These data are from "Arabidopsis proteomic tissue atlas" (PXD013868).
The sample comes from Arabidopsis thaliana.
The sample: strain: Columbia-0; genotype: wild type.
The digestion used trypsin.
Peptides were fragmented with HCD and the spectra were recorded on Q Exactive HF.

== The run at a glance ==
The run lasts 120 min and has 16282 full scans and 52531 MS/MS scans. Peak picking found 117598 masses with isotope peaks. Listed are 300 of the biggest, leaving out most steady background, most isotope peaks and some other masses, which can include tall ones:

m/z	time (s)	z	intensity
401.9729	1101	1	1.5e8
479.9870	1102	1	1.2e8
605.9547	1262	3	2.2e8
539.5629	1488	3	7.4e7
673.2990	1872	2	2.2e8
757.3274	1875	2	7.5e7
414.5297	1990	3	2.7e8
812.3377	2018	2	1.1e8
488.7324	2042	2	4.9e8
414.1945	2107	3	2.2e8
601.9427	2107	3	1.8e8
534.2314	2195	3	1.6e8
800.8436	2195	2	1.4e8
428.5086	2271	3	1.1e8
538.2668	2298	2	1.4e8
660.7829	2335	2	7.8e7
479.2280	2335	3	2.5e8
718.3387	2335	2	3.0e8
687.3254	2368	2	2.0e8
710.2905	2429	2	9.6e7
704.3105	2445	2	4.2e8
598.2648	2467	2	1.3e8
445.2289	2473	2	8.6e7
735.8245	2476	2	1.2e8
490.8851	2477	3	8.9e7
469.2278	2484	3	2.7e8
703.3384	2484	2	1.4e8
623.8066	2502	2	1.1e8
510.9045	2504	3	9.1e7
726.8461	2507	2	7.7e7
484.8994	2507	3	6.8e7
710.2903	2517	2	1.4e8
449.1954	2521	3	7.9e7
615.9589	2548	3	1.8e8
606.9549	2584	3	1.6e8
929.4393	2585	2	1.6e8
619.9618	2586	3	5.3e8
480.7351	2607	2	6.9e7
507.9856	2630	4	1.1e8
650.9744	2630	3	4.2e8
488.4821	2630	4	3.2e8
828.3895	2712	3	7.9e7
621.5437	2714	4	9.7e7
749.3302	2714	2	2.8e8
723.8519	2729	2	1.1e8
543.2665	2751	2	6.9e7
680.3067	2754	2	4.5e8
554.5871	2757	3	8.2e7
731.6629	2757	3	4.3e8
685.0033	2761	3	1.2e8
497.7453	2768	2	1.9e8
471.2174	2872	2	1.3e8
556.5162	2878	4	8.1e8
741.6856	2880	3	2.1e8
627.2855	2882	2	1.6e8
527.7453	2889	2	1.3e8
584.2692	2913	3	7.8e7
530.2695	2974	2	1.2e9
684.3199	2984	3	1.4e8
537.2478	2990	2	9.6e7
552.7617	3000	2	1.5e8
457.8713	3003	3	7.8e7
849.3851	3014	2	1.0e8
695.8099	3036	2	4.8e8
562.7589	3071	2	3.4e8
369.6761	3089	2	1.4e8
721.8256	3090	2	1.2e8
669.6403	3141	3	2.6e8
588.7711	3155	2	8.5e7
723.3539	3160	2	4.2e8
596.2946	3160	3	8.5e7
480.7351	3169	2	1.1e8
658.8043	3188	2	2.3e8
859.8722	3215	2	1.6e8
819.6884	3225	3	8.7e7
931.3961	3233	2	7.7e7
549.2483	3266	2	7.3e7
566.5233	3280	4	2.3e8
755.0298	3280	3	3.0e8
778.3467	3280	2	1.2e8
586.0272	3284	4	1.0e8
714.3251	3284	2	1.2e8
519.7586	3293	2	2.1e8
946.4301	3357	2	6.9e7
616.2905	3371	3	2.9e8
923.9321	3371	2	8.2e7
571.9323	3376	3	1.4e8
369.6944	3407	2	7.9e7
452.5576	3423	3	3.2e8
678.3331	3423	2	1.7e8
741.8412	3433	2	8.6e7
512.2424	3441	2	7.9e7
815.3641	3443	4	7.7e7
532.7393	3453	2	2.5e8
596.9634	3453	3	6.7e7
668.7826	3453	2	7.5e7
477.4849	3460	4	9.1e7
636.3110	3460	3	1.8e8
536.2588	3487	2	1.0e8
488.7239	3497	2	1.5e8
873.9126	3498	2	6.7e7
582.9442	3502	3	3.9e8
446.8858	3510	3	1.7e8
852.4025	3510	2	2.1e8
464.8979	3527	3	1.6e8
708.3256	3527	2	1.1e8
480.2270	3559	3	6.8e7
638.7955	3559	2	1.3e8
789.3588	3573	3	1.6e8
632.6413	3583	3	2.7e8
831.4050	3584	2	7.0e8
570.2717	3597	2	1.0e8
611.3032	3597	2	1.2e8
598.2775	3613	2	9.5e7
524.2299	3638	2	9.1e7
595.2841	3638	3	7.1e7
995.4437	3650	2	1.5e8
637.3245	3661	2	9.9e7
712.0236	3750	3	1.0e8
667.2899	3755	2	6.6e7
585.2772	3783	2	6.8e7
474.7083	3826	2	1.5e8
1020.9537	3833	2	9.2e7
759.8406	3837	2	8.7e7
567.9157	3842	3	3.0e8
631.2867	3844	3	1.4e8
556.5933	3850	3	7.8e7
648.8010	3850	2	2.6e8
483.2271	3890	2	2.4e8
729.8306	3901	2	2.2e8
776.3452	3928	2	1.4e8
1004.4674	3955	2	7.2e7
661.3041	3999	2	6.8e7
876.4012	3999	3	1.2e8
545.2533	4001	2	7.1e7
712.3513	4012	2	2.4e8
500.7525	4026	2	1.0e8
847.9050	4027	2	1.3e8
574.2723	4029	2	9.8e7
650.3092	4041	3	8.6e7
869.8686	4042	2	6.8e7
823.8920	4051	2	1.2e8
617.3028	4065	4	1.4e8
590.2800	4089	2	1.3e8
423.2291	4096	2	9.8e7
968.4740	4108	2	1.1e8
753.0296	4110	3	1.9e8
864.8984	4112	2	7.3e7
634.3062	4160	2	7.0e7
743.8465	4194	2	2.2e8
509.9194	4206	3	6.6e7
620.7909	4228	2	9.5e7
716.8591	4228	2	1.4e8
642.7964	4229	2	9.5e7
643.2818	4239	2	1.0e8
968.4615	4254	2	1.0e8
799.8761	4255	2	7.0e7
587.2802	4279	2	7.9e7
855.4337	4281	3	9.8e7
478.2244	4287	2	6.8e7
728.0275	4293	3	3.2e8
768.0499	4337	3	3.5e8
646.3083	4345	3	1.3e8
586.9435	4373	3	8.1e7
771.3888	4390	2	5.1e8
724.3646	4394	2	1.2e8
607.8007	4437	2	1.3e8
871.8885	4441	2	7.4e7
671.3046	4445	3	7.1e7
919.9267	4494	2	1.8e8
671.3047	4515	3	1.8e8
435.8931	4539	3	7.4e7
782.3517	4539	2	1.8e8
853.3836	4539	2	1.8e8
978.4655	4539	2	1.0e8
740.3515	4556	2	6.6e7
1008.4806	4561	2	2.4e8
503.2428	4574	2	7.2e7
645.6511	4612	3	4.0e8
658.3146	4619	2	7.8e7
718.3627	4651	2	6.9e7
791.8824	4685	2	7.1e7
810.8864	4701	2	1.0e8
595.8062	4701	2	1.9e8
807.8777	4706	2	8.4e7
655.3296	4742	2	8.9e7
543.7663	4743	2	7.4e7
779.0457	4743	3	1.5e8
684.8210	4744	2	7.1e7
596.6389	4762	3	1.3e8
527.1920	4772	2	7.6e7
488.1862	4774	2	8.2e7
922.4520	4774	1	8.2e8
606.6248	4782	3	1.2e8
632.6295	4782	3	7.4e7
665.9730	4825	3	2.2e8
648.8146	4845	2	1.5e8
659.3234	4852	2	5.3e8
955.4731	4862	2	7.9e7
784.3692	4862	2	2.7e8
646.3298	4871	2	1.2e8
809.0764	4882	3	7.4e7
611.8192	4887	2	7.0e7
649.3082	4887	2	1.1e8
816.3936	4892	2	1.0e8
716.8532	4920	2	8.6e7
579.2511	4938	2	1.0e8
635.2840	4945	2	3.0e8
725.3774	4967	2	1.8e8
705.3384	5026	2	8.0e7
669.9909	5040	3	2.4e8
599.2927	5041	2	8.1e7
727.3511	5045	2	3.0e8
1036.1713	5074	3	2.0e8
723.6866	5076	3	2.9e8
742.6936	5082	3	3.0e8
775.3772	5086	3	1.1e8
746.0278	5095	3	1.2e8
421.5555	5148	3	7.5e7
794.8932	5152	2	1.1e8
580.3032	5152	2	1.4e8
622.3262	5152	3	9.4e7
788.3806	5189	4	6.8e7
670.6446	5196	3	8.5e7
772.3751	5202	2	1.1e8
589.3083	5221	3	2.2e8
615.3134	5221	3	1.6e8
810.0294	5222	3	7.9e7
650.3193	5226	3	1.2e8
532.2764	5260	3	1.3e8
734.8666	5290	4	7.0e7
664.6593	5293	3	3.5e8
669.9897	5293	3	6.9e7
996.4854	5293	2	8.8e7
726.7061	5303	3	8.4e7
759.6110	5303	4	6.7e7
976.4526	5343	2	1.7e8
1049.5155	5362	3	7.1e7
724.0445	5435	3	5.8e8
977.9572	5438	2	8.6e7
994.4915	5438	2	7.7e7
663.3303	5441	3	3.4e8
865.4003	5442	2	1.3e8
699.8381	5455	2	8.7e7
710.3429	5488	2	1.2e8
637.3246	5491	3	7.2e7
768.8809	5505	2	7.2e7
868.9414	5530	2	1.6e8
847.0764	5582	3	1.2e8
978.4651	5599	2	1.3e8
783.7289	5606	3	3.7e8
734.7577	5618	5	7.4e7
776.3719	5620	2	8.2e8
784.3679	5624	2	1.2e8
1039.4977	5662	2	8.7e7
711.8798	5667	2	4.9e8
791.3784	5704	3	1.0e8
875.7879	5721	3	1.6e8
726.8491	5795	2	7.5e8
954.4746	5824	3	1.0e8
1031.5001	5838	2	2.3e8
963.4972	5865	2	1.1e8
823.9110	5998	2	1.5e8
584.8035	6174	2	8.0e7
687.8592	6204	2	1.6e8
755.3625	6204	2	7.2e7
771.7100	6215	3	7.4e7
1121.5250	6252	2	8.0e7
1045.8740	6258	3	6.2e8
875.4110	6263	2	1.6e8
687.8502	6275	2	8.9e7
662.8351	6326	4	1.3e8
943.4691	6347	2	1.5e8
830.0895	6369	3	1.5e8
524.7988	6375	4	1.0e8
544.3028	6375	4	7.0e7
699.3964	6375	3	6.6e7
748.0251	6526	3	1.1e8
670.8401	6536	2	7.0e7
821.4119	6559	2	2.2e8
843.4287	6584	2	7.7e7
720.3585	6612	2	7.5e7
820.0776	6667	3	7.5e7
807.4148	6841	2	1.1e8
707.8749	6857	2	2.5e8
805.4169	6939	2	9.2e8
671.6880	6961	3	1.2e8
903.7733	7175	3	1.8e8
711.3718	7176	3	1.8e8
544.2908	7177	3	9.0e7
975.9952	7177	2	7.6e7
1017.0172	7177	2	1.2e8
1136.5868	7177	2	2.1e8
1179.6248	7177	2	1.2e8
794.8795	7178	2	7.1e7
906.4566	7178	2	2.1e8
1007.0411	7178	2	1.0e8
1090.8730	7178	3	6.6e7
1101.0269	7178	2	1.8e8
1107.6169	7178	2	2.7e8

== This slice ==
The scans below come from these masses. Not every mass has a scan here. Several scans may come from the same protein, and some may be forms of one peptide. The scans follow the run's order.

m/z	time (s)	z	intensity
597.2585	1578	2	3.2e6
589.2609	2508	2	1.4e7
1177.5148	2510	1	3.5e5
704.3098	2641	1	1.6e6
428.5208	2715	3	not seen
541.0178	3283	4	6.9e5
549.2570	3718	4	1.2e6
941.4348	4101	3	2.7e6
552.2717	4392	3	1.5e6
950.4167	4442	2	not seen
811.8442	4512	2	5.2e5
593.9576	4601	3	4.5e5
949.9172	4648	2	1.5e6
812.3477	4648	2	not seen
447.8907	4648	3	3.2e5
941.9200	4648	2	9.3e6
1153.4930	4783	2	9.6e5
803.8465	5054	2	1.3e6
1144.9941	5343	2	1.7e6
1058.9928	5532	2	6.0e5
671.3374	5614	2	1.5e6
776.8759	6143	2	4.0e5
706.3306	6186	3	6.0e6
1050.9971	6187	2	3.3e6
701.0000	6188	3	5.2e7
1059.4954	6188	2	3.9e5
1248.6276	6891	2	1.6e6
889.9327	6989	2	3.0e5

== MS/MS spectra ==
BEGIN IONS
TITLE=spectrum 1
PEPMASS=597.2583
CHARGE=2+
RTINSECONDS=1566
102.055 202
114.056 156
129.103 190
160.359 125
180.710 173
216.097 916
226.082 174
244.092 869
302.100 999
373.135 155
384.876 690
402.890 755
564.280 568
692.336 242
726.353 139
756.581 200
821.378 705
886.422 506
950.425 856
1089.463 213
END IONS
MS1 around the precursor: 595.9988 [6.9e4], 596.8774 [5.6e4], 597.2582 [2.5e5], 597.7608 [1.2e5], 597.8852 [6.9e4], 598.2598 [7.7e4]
Fragment matches:
102.055,imm. E
216.097,a(2)
226.082,b(2)-18
244.092,b(2)
373.135,b(3)
564.280,y(4)
692.336,y(5)
821.378,y(6)
886.422,y(7)-64
950.425,y(7)
Shortlist:
1. NEEEQEM[Oxidation]LR | 0.99

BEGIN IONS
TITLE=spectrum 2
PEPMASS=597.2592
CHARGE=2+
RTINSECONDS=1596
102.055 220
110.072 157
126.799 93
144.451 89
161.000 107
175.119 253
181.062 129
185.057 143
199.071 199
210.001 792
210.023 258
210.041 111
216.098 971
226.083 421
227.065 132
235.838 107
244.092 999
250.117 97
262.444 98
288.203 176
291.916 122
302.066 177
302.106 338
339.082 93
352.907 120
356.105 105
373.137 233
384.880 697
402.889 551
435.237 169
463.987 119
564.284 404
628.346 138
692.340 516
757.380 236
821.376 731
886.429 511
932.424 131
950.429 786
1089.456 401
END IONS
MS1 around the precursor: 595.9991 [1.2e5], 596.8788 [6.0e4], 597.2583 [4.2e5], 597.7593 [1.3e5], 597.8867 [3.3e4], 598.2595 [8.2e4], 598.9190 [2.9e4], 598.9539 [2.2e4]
The same precursor as scan 1. The peaks in common include that scan's b(2), b(3), y(4), y(5), y(6) and y(7).
Fragment matches:
102.055,imm. E
175.119,y(1)
216.098,a(2)
226.083,b(2)-18
227.065,b(2)-17
244.092,b(2)
288.203,y(2)
356.105,b(3)-17
373.137,b(3)
435.237,y(3)
564.284,y(4)
628.346,y(5)-64
692.340,y(5)
757.380,y(6)-64
821.376,y(6)
886.429,y(7)-64
932.424,y(7)-18
950.429,y(7)
Shortlist:
1. NEEEQEM[Oxidation]LR | 0.99

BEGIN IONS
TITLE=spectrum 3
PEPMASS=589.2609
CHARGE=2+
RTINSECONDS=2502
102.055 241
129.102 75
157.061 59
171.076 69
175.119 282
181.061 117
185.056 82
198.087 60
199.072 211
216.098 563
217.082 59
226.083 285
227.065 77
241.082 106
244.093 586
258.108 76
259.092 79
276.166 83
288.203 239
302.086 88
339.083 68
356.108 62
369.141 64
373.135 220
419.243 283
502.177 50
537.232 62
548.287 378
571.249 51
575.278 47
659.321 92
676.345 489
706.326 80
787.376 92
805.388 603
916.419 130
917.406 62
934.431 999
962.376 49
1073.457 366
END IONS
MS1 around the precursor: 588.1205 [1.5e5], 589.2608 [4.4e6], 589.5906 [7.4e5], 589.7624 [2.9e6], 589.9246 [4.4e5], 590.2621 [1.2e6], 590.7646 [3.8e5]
Relative to scan 1, this peptide measures about 15.99 Da lighter. The peaks in common include that scan's b(2) and b(3). Shifted by that mass: scan 1's y(4) to 548.287, y(5) to 676.345, y(6) to 805.388, y(7) to 934.431.
Fragment matches:
102.055,imm. E
175.119,y(1)
216.098,a(2)
226.083,b(2)-18
227.065,b(2)-17
241.082,internal EE-18
244.093,b(2)
258.108,internal EQ
259.092,internal EE
288.203,y(2)
356.108,b(3)-17
373.135,b(3)
419.243,y(3)
502.177,b(4)
548.287,y(4)
659.321,y(5)-17
676.345,y(5)
787.376,y(6)-18
805.388,y(6)
916.419,y(7)-18
917.406,y(7)-17
934.431,y(7)
Shortlist:
1. NEEEQEMLR | 0.99

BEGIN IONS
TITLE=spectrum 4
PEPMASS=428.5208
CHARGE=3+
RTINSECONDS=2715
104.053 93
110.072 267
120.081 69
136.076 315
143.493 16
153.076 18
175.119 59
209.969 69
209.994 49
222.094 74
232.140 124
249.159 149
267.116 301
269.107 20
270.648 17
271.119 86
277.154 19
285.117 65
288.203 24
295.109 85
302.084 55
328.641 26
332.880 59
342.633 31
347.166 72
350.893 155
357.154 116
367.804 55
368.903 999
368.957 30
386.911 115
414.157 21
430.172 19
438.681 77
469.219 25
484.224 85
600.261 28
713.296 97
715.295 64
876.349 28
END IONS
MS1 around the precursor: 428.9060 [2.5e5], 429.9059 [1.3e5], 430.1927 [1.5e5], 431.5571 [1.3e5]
Fragment matches: none made
Shortlist: no peptide assigned

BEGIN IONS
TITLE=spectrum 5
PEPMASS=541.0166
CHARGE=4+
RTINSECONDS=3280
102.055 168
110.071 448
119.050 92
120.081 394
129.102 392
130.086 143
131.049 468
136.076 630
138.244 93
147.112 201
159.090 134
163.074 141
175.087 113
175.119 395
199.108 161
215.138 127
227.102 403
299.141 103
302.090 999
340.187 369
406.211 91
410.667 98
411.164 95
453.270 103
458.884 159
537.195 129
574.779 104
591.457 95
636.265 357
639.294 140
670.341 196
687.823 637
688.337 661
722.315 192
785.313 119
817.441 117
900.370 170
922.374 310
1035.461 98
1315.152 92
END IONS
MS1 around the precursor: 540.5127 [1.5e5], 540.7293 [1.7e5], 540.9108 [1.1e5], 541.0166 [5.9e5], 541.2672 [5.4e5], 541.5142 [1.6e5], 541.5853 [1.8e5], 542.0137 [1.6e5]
Fragment matches:
102.055,imm. E
110.071,imm. H
175.119,y(1)
340.187,internal PEI
453.270,internal PEII
458.884,y(12)^3
574.779,y(10)^2
639.294,y(11)^2
670.341,b(6)-18
687.823,y(12)^2
785.313,y(7)
922.374,y(8)
1035.461,y(9)
Shortlist:
1. KIEETSVPEIIHEDDGGHR | 0.90

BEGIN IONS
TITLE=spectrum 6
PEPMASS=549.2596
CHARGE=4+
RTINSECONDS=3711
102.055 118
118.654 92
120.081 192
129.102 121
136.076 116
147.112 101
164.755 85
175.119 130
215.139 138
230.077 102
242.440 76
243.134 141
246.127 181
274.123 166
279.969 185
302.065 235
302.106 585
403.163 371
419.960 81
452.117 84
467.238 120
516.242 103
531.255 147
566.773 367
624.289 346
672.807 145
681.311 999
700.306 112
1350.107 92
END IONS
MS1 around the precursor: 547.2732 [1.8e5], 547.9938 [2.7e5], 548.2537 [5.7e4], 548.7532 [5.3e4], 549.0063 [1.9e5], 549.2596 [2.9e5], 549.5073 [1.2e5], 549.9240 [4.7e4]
Fragment matches:
102.055,imm. E
136.076,imm. Y
175.119,y(1)
215.139,internal LE-28
230.077,internal ND
243.134,internal LE
246.127,a(2)
274.123,b(2)
403.163,b(3)
516.242,b(4)
531.255,y(8)^2
566.773,y(9)^2
624.289,y(10)^2
672.807,y(11)-17^2
681.311,y(11)^2
700.306,b(6)-18
Shortlist:
1. C[Carbamidomethyl]LELDSINDAEEYHATRR as its M+2 isotope | 0.90

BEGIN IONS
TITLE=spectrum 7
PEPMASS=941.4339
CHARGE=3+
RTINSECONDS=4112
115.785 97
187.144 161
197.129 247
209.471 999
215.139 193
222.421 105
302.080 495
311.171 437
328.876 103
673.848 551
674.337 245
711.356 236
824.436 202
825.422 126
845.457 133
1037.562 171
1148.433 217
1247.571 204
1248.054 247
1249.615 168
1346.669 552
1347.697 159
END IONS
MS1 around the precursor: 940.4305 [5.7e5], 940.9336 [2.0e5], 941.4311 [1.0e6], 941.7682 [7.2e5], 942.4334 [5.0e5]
Fragment matches:
187.144,a(2)
197.129,b(2)-18
215.139,b(2)
311.171,b(3)-18
673.848,y(12)^2
711.356,y(6)
824.436,y(7)
1037.562,y(9)
1247.571,y(22)^2
1249.615,y(11)
1346.669,y(12)
Shortlist:
1. ITNPEEDGKTEM[Oxidation]DPPDNVLYC[Carbamidomethyl]GALK | 0.90

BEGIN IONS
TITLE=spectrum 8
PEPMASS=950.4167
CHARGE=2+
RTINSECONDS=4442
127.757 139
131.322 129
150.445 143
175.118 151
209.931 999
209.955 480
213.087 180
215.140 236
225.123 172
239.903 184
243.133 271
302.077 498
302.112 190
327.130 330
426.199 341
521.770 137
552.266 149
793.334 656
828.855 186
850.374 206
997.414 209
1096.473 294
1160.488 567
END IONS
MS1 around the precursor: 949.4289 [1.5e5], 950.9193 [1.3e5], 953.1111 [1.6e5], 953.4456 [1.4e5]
Fragment matches:
175.118,y(1)
215.140,a(2)
225.123,b(2)-18
243.133,b(2)
327.130,internal PDN
426.199,internal PDNV
793.334,y(13)^2
828.855,y(14)^2
850.374,y(7)
997.414,y(8)
1096.473,y(9)-64
1160.488,y(9)
Shortlist:
1. EIAPDNVYM[Oxidation]TAQEMDR as its M+1 isotope | 0.90

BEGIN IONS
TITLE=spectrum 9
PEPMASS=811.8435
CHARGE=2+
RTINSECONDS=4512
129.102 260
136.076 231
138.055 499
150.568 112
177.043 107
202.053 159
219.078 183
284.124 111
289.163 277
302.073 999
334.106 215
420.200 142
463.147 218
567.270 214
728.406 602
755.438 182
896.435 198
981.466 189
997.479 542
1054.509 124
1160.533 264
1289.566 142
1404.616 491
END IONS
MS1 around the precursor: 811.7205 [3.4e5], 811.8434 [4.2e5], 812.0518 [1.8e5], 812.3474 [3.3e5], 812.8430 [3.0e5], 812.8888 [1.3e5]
Fragment matches:
136.076,imm. Y
219.078,b(2)
289.163,y(3)
334.106,b(3)
420.200,y(4)
463.147,b(4)
567.270,y(5)
896.435,y(8)
997.479,y(9)
1160.533,y(10)
1289.566,y(11)
1404.616,y(12)
Shortlist:
1. AM[Oxidation]DEYTSEIFMGGR | 0.99

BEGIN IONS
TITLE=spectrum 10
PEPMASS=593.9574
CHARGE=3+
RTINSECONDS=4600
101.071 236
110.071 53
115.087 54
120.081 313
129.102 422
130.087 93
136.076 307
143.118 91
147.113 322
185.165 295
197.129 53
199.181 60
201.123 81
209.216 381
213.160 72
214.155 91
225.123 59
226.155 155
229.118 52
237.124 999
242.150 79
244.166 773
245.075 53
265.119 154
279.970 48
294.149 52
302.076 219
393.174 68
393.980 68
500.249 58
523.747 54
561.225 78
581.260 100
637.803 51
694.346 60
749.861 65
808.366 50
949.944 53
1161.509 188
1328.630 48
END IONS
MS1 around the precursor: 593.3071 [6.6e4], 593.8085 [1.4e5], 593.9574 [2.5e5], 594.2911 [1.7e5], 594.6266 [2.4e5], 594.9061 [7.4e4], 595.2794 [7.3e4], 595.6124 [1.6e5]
Fragment matches:
101.071,imm. Q
110.071,imm. H
120.081,imm. F
129.102,y(1)-18
130.087,y(1)-17
136.076,imm. Y
147.113,y(1)
201.123,internal LN[Deamidated]-28
214.155,internal QL-28
229.118,internal LN[Deamidated]
237.124,a(2)
242.150,internal QL
265.119,b(2)
393.174,b(3)
523.747,y(9)^2
581.260,y(10)^2
637.803,y(11)^2
694.346,y(12)^2
749.861,y(13)-17^2
808.366,b(14)-18^2
1161.509,y(10)
Shortlist:
1. TYQLLN[Deamidated]SDDHANFLK | 0.85

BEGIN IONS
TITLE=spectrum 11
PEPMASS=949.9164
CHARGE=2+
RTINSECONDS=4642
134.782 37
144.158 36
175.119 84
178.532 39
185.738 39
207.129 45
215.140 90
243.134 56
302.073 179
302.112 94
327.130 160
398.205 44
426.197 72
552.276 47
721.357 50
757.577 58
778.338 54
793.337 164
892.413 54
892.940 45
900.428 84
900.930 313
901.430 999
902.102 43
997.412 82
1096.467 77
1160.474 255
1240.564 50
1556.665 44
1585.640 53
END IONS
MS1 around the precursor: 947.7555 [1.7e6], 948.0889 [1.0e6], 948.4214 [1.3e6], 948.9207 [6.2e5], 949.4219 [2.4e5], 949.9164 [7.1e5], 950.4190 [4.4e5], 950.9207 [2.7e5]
Fragment matches:
175.119,y(1)
215.140,a(2)
243.134,b(2)
327.130,internal PDN
426.197,internal PDNV
721.357,b(7)-18
793.337,y(13)^2
997.412,y(8)
1096.467,y(9)-64
1160.474,y(9)
Shortlist:
1. EIAPDNVYM[Oxidation]TAQEMDR | 0.50
2. EIAPDNVYMTAQEM[Oxidation]DR | 0.40

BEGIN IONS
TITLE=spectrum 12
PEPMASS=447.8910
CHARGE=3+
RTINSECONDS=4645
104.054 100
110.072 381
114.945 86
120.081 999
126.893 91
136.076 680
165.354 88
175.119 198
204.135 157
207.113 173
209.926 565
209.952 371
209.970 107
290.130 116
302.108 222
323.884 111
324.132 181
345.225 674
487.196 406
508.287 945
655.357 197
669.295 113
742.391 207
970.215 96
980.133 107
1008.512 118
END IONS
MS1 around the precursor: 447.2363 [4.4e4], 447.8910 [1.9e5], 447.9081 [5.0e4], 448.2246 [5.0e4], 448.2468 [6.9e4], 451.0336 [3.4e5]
Fragment matches:
110.072,imm. H
120.081,imm. F
136.076,imm. Y
175.119,y(1)
324.132,b(3)
345.225,y(3)
487.196,b(4)
508.287,y(4)
655.357,y(5)
669.295,b(6)-18
742.391,y(6)
Shortlist:
1. AHDYISFYGLR | 0.99

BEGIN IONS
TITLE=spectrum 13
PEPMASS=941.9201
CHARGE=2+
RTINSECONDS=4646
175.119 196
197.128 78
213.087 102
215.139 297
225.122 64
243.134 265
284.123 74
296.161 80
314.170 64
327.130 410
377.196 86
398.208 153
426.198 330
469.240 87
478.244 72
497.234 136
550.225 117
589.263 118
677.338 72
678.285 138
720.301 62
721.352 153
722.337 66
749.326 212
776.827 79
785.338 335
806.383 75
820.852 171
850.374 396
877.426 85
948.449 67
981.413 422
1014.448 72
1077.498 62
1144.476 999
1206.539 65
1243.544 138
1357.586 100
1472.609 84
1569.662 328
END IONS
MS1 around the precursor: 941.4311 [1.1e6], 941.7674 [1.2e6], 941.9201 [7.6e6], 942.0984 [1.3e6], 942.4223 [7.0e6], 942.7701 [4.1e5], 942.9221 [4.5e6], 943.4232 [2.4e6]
Fragment matches:
175.119,y(1)
213.087,internal PD
215.139,a(2)
225.122,b(2)-18
243.134,b(2)
284.123,internal APD
296.161,b(3)-18
314.170,b(3)
327.130,internal PDN
426.198,internal PDNV
550.225,y(4)
589.263,internal PDNVY
678.285,y(5)
720.301,internal PDNVYM
721.352,b(7)-18
722.337,b(7)-17
749.326,y(6)
776.827,y(13)-17^2
785.338,y(13)^2
820.852,y(14)^2
850.374,y(7)
981.413,y(8)
1144.476,y(9)
1243.544,y(10)
1357.586,y(11)
1472.609,y(12)
1569.662,y(13)
Shortlist:
1. EIAPDNVYMTAQEMDR | 0.99

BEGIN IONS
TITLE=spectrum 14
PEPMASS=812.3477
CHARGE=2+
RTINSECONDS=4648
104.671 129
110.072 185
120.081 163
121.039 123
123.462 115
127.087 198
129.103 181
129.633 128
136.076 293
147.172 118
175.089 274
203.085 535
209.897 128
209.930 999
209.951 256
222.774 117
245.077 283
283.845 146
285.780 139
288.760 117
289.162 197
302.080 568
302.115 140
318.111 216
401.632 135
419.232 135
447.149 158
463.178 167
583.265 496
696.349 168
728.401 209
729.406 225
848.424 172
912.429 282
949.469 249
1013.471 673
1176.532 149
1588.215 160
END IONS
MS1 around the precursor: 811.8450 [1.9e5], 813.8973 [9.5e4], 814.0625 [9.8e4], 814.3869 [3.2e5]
Fragment matches:
120.081,imm. F
136.076,imm. Y
175.089,a(2)
203.085,b(2)
289.162,y(3)
318.111,b(3)
583.265,y(5)
696.349,y(6)
848.424,y(8)-64
912.429,y(8)
949.469,y(9)-64
1013.471,y(9)
1176.532,y(10)
Shortlist:
1. AMDEYTSEIFM[Oxidation]GGR as its M+1 isotope | 0.99

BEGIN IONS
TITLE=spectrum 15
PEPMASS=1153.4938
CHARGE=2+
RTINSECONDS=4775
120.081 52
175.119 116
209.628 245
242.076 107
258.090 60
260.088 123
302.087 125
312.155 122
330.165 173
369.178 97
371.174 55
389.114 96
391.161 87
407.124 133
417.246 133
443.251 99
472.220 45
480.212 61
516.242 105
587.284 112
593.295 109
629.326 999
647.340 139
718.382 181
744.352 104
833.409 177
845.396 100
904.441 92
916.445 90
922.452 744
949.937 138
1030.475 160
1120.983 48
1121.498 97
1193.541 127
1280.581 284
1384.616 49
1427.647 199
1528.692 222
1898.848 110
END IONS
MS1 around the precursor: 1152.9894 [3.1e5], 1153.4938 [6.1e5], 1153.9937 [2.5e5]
Fragment matches:
120.081,imm. F
175.119,y(1)
242.076,b(3)-18
258.090,internal PC[Carbamidomethyl]
260.088,b(3)
371.174,internal PC[Carbamidomethyl]L
389.114,b(4)-18
407.124,b(4)
417.246,y(3)
472.220,internal PC[Carbamidomethyl]LT
629.326,y(5)
744.352,y(6)
845.396,y(7)
916.445,y(8)
949.937,y(16)^2
1030.475,y(9)
1193.541,y(10)
1280.581,y(11)
1427.647,y(12)
1528.692,y(13)
1898.848,y(16)
Shortlist:
1. GSDM[Oxidation]PC[Carbamidomethyl]LTFSYNATDPDLER as its M+1 isotope | 0.99

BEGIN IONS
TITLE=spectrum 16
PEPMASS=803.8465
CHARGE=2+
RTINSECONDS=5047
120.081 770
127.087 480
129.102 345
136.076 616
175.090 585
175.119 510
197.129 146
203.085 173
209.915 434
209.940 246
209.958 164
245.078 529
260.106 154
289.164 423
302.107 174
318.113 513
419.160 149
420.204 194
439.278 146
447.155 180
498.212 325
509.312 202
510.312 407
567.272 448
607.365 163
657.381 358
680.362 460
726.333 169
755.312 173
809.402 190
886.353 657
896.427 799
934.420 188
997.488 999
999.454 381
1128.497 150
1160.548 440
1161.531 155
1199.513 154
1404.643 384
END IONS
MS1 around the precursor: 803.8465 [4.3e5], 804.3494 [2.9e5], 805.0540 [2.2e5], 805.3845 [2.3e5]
Against scan 9, this peptide measures about 15.99 Da lighter. Shared peaks include that scan's y(3), y(4), y(5), y(8), y(9) and y(10). Shifted by that mass: that scan's b(2) to 203.085, b(3) to 318.113, b(4) to 447.155.
Fragment matches:
120.081,imm. F
136.076,imm. Y
175.090,a(2)
175.119,y(1)
203.085,b(2)
245.078,internal DE
289.164,y(3)
318.113,b(3)
419.160,a(4)
420.204,y(4)
447.155,b(4)
567.272,y(5)
680.362,y(6)
809.402,y(7)
896.427,y(8)
997.488,y(9)
1160.548,y(10)
Shortlist:
1. AMDEYTSEIFMGGR | 0.99

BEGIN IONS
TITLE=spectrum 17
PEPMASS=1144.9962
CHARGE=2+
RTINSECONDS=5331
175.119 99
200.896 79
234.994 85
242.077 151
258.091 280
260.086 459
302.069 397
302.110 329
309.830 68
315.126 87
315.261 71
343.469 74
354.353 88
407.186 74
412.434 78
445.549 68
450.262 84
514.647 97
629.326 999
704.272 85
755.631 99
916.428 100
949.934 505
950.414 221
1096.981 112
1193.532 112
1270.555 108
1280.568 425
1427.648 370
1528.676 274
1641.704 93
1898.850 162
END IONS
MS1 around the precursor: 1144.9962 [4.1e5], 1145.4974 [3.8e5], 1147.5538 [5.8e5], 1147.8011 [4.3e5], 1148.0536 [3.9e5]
Fragment matches:
175.119,y(1)
242.077,b(3)-18
258.091,internal PC[Carbamidomethyl]
260.086,b(3)
629.326,y(5)
916.428,y(8)
949.934,y(16)^2
1193.532,y(10)
1280.568,y(11)
1427.648,y(12)
1528.676,y(13)
1898.850,y(16)
Shortlist:
1. GSDMPC[Carbamidomethyl]LTFSYNATDPDLER | 0.90

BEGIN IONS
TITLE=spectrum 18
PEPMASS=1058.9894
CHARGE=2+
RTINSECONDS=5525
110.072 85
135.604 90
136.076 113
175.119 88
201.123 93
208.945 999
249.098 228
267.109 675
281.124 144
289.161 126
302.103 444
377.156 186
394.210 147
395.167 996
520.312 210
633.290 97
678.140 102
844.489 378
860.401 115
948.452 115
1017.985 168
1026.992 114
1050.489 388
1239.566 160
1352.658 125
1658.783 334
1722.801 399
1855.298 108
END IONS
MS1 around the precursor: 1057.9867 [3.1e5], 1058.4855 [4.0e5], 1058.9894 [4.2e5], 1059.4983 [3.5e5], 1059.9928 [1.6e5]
Fragment matches:
110.072,imm. H
175.119,y(1)
249.098,b(2)-18
267.109,b(2)
289.161,y(3)
377.156,b(3)-18
395.167,b(3)
860.401,b(7)-18
1026.992,precursor-64^2
1050.489,precursor-17^2
1239.566,y(11)
1352.658,y(12)
Shortlist:
1. EHQPC[Carbamidomethyl]IIFM[Oxidation]DEIDAIGGR | 0.90

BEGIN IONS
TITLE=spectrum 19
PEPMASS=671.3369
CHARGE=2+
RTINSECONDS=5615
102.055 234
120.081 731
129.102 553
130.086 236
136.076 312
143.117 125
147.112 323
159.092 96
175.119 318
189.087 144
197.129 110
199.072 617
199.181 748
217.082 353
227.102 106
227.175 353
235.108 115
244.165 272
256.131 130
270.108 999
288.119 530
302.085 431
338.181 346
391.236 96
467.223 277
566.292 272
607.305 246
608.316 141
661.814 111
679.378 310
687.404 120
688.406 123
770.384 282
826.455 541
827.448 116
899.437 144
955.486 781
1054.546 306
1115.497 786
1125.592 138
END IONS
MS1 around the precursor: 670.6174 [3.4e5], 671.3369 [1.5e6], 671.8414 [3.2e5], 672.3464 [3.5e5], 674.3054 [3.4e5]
Fragment matches:
102.055,imm. E
120.081,imm. F
136.076,imm. Y
175.119,y(1)
189.087,a(2)
199.072,b(2)-18
217.082,b(2)
270.108,b(3)-18
288.119,b(3)
338.181,y(2)
467.223,y(3)
566.292,y(4)
679.378,y(5)
955.486,y(7)
1054.546,y(8)
1125.592,y(9)
Shortlist:
1. DTAVEFLVEYR | 0.99

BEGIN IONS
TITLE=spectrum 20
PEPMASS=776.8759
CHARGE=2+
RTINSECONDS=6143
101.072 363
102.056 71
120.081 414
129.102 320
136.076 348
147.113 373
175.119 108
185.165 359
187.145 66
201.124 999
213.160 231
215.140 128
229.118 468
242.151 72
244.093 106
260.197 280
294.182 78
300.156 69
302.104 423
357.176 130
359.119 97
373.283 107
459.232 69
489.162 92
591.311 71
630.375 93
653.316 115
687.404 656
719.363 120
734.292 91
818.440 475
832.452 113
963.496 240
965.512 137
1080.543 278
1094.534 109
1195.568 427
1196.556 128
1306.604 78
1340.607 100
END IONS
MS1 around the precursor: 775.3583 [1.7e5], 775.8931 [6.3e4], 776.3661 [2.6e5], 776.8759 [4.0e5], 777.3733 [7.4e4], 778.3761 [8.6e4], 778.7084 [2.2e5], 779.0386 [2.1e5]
Fragment matches:
101.072,imm. Q
102.056,imm. E
175.119,y(1)
185.165,a(2)
213.160,b(2)
459.232,b(4)
591.311,y(5)
719.363,y(6)
832.452,y(7)
963.496,y(8)
1094.534,y(9)
1340.607,y(11)
Shortlist:
1. VLMDMMLQLSSER | 0.90
Probably mixed in: DLQDDFMGGAEIIK/2 at m/z 776.38, with y(1) 147.113, b(2) 229.118, y(2) 260.197, b(3) 357.176, y(3) 373.283, y(7) 687.404, y(8) 818.440, y(9) 965.512, y(10) 1080.543, y(11) 1195.568

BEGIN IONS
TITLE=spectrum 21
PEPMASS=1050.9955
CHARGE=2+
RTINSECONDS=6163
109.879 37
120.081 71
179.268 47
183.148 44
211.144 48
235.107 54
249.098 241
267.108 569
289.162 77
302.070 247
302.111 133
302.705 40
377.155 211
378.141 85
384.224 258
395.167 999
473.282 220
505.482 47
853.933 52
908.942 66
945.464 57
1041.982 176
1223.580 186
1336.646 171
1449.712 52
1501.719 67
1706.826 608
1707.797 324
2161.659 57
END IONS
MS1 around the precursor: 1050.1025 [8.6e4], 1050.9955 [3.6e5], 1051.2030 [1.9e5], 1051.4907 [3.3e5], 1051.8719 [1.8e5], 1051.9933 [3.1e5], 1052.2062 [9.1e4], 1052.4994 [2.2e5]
Against scan 18, this peptide measures about 15.99 Da lighter. The peaks in common include that scan's b(2), b(3) and y(3). Moved by the same mass: that scan's y(11) to 1223.580, y(12) to 1336.646.
Fragment matches:
120.081,imm. F
249.098,b(2)-18
267.108,b(2)
289.162,y(3)
377.155,b(3)-18
378.141,b(3)-17
395.167,b(3)
473.282,y(5)
908.942,y(16)-18^2
945.464,y(9)
1041.982,precursor-18^2
1223.580,y(11)
1336.646,y(12)
1706.826,y(15)
Shortlist:
1. EHQPC[Carbamidomethyl]IIFMDEIDAIGGR | 0.90

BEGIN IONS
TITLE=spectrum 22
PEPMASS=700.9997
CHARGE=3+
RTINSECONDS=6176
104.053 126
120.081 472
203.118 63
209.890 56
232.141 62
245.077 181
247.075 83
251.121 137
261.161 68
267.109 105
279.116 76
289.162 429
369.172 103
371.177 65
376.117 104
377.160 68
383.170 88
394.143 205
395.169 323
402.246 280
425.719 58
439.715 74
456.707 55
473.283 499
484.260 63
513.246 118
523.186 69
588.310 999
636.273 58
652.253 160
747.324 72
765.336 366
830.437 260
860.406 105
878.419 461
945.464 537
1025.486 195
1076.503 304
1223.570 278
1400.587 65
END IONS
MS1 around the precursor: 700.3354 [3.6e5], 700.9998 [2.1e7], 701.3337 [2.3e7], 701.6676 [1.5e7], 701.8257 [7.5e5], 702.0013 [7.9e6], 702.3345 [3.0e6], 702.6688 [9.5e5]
The same neutral mass as scan 21, at another charge and at about the same time. Shared peaks include that scan's b(2), b(3), y(3), y(5), y(9) and y(11).
Fragment matches:
104.053,imm. M
120.081,imm. F
232.141,y(2)
245.077,internal DE
247.075,internal MD
251.121,internal FM-28
261.161,internal IF
267.109,b(2)
279.116,internal FM
289.162,y(3)
371.177,internal PC[Carbamidomethyl]I
376.117,internal MDE
377.160,b(3)-18
383.170,b(6)^2
394.143,internal FMD
395.169,b(3)
402.246,y(4)
439.715,b(7)^2
473.283,y(5)
484.260,internal PC[Carbamidomethyl]II
513.246,b(8)^2
523.186,internal FMDE
588.310,y(6)
652.253,b(5)
747.324,b(6)-18
765.336,b(6)
830.437,y(8)
860.406,b(7)-18
878.419,b(7)
945.464,y(9)
1025.486,b(8)
1076.503,y(10)
1223.570,y(11)
1400.587,b(11)
Shortlist:
1. EHQPC[Carbamidomethyl]IIFMDEIDAIGGR | 0.99

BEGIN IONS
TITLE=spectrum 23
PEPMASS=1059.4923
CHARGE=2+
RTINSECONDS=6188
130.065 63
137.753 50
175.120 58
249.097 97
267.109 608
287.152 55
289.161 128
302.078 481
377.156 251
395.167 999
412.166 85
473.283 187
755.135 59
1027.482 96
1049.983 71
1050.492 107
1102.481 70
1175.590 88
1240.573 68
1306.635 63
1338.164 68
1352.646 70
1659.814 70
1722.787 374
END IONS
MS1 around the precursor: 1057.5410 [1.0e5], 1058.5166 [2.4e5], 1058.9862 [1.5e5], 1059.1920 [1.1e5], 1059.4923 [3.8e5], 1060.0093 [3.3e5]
Fragment matches:
175.120,y(1)
249.097,b(2)-18
267.109,b(2)
289.161,y(3)
377.156,b(3)-18
395.167,b(3)
473.283,y(5)
1049.983,precursor-18^2
1050.492,precursor-18^2 13C
1352.646,y(12)
Shortlist:
1. EHQPC[Carbamidomethyl]IIFM[Oxidation]DEIDAIGGR as its M+1 isotope | 0.90

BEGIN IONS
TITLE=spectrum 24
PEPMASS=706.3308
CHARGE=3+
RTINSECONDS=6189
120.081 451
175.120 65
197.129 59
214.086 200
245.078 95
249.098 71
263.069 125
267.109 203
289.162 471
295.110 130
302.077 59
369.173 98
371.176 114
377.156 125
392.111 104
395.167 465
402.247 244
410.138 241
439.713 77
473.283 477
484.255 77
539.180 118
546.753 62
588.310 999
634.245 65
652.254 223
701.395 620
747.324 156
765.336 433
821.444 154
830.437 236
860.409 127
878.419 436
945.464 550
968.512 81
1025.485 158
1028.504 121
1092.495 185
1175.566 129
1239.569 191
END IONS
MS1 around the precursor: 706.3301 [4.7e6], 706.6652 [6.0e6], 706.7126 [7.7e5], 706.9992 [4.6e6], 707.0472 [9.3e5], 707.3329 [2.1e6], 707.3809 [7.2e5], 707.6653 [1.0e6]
The same neutral mass as scan 18, at another charge, but 11 min later. The peaks in common include that scan's b(2), b(3), y(1), y(3) and y(11).
Fragment matches:
120.081,imm. F
175.120,y(1)
245.078,internal DE
249.098,b(2)-18
263.069,internal M[Oxidation]D
267.109,b(2)
289.162,y(3)
295.110,internal FM[Oxidation]
371.176,internal PC[Carbamidomethyl]I
377.156,b(3)-18
392.111,internal M[Oxidation]DE
395.167,b(3)
402.247,y(4)
410.138,internal FM[Oxidation]D
439.713,b(7)^2
473.283,y(5)
539.180,internal FM[Oxidation]DE
546.753,y(10)^2
588.310,y(6)
634.245,b(5)-18
652.254,b(5)
701.395,y(7)
747.324,b(6)-18
765.336,b(6)
830.437,y(8)
860.409,b(7)-18
878.419,b(7)
945.464,y(9)
1025.485,b(8)
1028.504,y(10)-64
1092.495,y(10)
1175.566,y(11)-64
1239.569,y(11)
Shortlist:
1. EHQPC[Carbamidomethyl]IIFM[Oxidation]DEIDAIGGR | 0.99

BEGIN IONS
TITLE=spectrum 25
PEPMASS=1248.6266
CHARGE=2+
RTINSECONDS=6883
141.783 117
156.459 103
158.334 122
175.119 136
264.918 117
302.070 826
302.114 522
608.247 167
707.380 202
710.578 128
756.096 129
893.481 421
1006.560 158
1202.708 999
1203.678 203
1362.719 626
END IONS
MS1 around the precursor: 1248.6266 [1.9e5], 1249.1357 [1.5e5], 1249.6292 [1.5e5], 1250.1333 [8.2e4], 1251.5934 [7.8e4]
Fragment matches:
175.119,y(1)
608.247,b(5)
707.380,y(5)
893.481,y(7)
1006.560,y(8)
1202.708,y(10)
1362.719,y(11)
Shortlist:
1. ISYDEIANDLC[Carbamidomethyl]PVLSVQQLYR | 0.90

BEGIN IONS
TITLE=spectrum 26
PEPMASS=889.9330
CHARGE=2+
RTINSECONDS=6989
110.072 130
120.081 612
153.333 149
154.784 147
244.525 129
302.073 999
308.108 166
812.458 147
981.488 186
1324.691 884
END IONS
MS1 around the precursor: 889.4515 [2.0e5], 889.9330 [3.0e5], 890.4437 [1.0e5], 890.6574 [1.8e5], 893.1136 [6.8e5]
Fragment matches:
120.081,imm. F
308.108,b(2)
981.488,y(8)
1324.691,y(11)
Shortlist:
1. FC[Carbamidomethyl]FPFVESLNVYTR | 0.60

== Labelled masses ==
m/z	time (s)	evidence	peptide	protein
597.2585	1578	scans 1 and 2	NEEEQEM[Oxidation]LR	WIT2
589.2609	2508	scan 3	NEEEQEMLR	WIT2
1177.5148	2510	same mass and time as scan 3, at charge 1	NEEEQEMLR	WIT2
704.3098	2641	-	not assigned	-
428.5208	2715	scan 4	not assigned	-
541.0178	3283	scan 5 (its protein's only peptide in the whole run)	KIEETSVPEIIHEDDGGHR	Uncharacterized protein (A0A5S9XUD2) (rests on one peptide)
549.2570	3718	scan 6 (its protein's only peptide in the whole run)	C[Carbamidomethyl]LELDSINDAEEYHATRR as its M+2 isotope	XI-2 (rests on one peptide)
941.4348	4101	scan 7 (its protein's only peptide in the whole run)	ITNPEEDGKTEM[Oxidation]DPPDNVLYC[Carbamidomethyl]GALK	SKS1 (rests on one peptide)
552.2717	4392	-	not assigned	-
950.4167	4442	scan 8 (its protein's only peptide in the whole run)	EIAPDNVYM[Oxidation]TAQEMDR as its M+1 isotope	At5g24010 (rests on one peptide)
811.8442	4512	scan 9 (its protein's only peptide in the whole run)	AM[Oxidation]DEYTSEIFMGGR	IPS2 (rests on one peptide)
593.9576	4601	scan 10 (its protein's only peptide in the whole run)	TYQLLN[Deamidated]SDDHANFLK	F24I3.80 (rests on one peptide)
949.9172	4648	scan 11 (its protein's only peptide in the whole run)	EIAPDNVYM[Oxidation]TAQEMDR (site uncertain)	At5g24010 (rests on one peptide)
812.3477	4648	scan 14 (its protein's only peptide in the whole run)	AMDEYTSEIFM[Oxidation]GGR as its M+1 isotope	IPS2 (rests on one peptide)
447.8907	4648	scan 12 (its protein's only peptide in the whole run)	AHDYISFYGLR	PLDZETA1 (rests on one peptide)
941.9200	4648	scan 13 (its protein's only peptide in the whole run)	EIAPDNVYMTAQEMDR	At5g24010 (rests on one peptide)
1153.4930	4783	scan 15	GSDM[Oxidation]PC[Carbamidomethyl]LTFSYNATDPDLER as its M+1 isotope	NRPE1
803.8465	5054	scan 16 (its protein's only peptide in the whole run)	AMDEYTSEIFMGGR	IPS2 (rests on one peptide)
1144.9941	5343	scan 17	GSDMPC[Carbamidomethyl]LTFSYNATDPDLER	NRPE1
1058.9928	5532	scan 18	EHQPC[Carbamidomethyl]IIFM[Oxidation]DEIDAIGGR	RPT4A (or a close relative)
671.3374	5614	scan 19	DTAVEFLVEYR	NRPE1
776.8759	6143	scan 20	VLMDMMLQLSSER	WIT2
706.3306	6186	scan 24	EHQPC[Carbamidomethyl]IIFM[Oxidation]DEIDAIGGR	RPT4A (or a close relative)
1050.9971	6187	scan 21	EHQPC[Carbamidomethyl]IIFMDEIDAIGGR	RPT4A (or a close relative)
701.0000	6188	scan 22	EHQPC[Carbamidomethyl]IIFMDEIDAIGGR	RPT4A (or a close relative)
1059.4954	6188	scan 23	EHQPC[Carbamidomethyl]IIFM[Oxidation]DEIDAIGGR as its M+1 isotope	RPT4A (or a close relative)
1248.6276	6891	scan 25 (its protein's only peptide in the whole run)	ISYDEIANDLC[Carbamidomethyl]PVLSVQQLYR	XI-2 (rests on one peptide)
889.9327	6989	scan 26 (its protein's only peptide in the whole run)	FC[Carbamidomethyl]FPFVESLNVYTR (uncertain)	MAX2, if the peptide is right (rests on one peptide)

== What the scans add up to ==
- Scans 1, 2, 3 and 20: 2 peptides of WPP domain-interacting tail-anchored protein 2 (WIT2, A8MQR0). These scans cover residues 17-25 and 512-524 of its 627 residues.
- Scans 6 and 25: 2 peptides of Myosin-6 (XI-2, Q9LKB9). These scans cover residues 287-304 and 1403-1423 of its 1505 residues.
- Scans 15, 17 and 19: 2 peptides of DNA-directed RNA polymerase V subunit 1 (NRPE1, Q5D869). These scans cover residues 910-920 and 1000-1019 of its 1976 residues.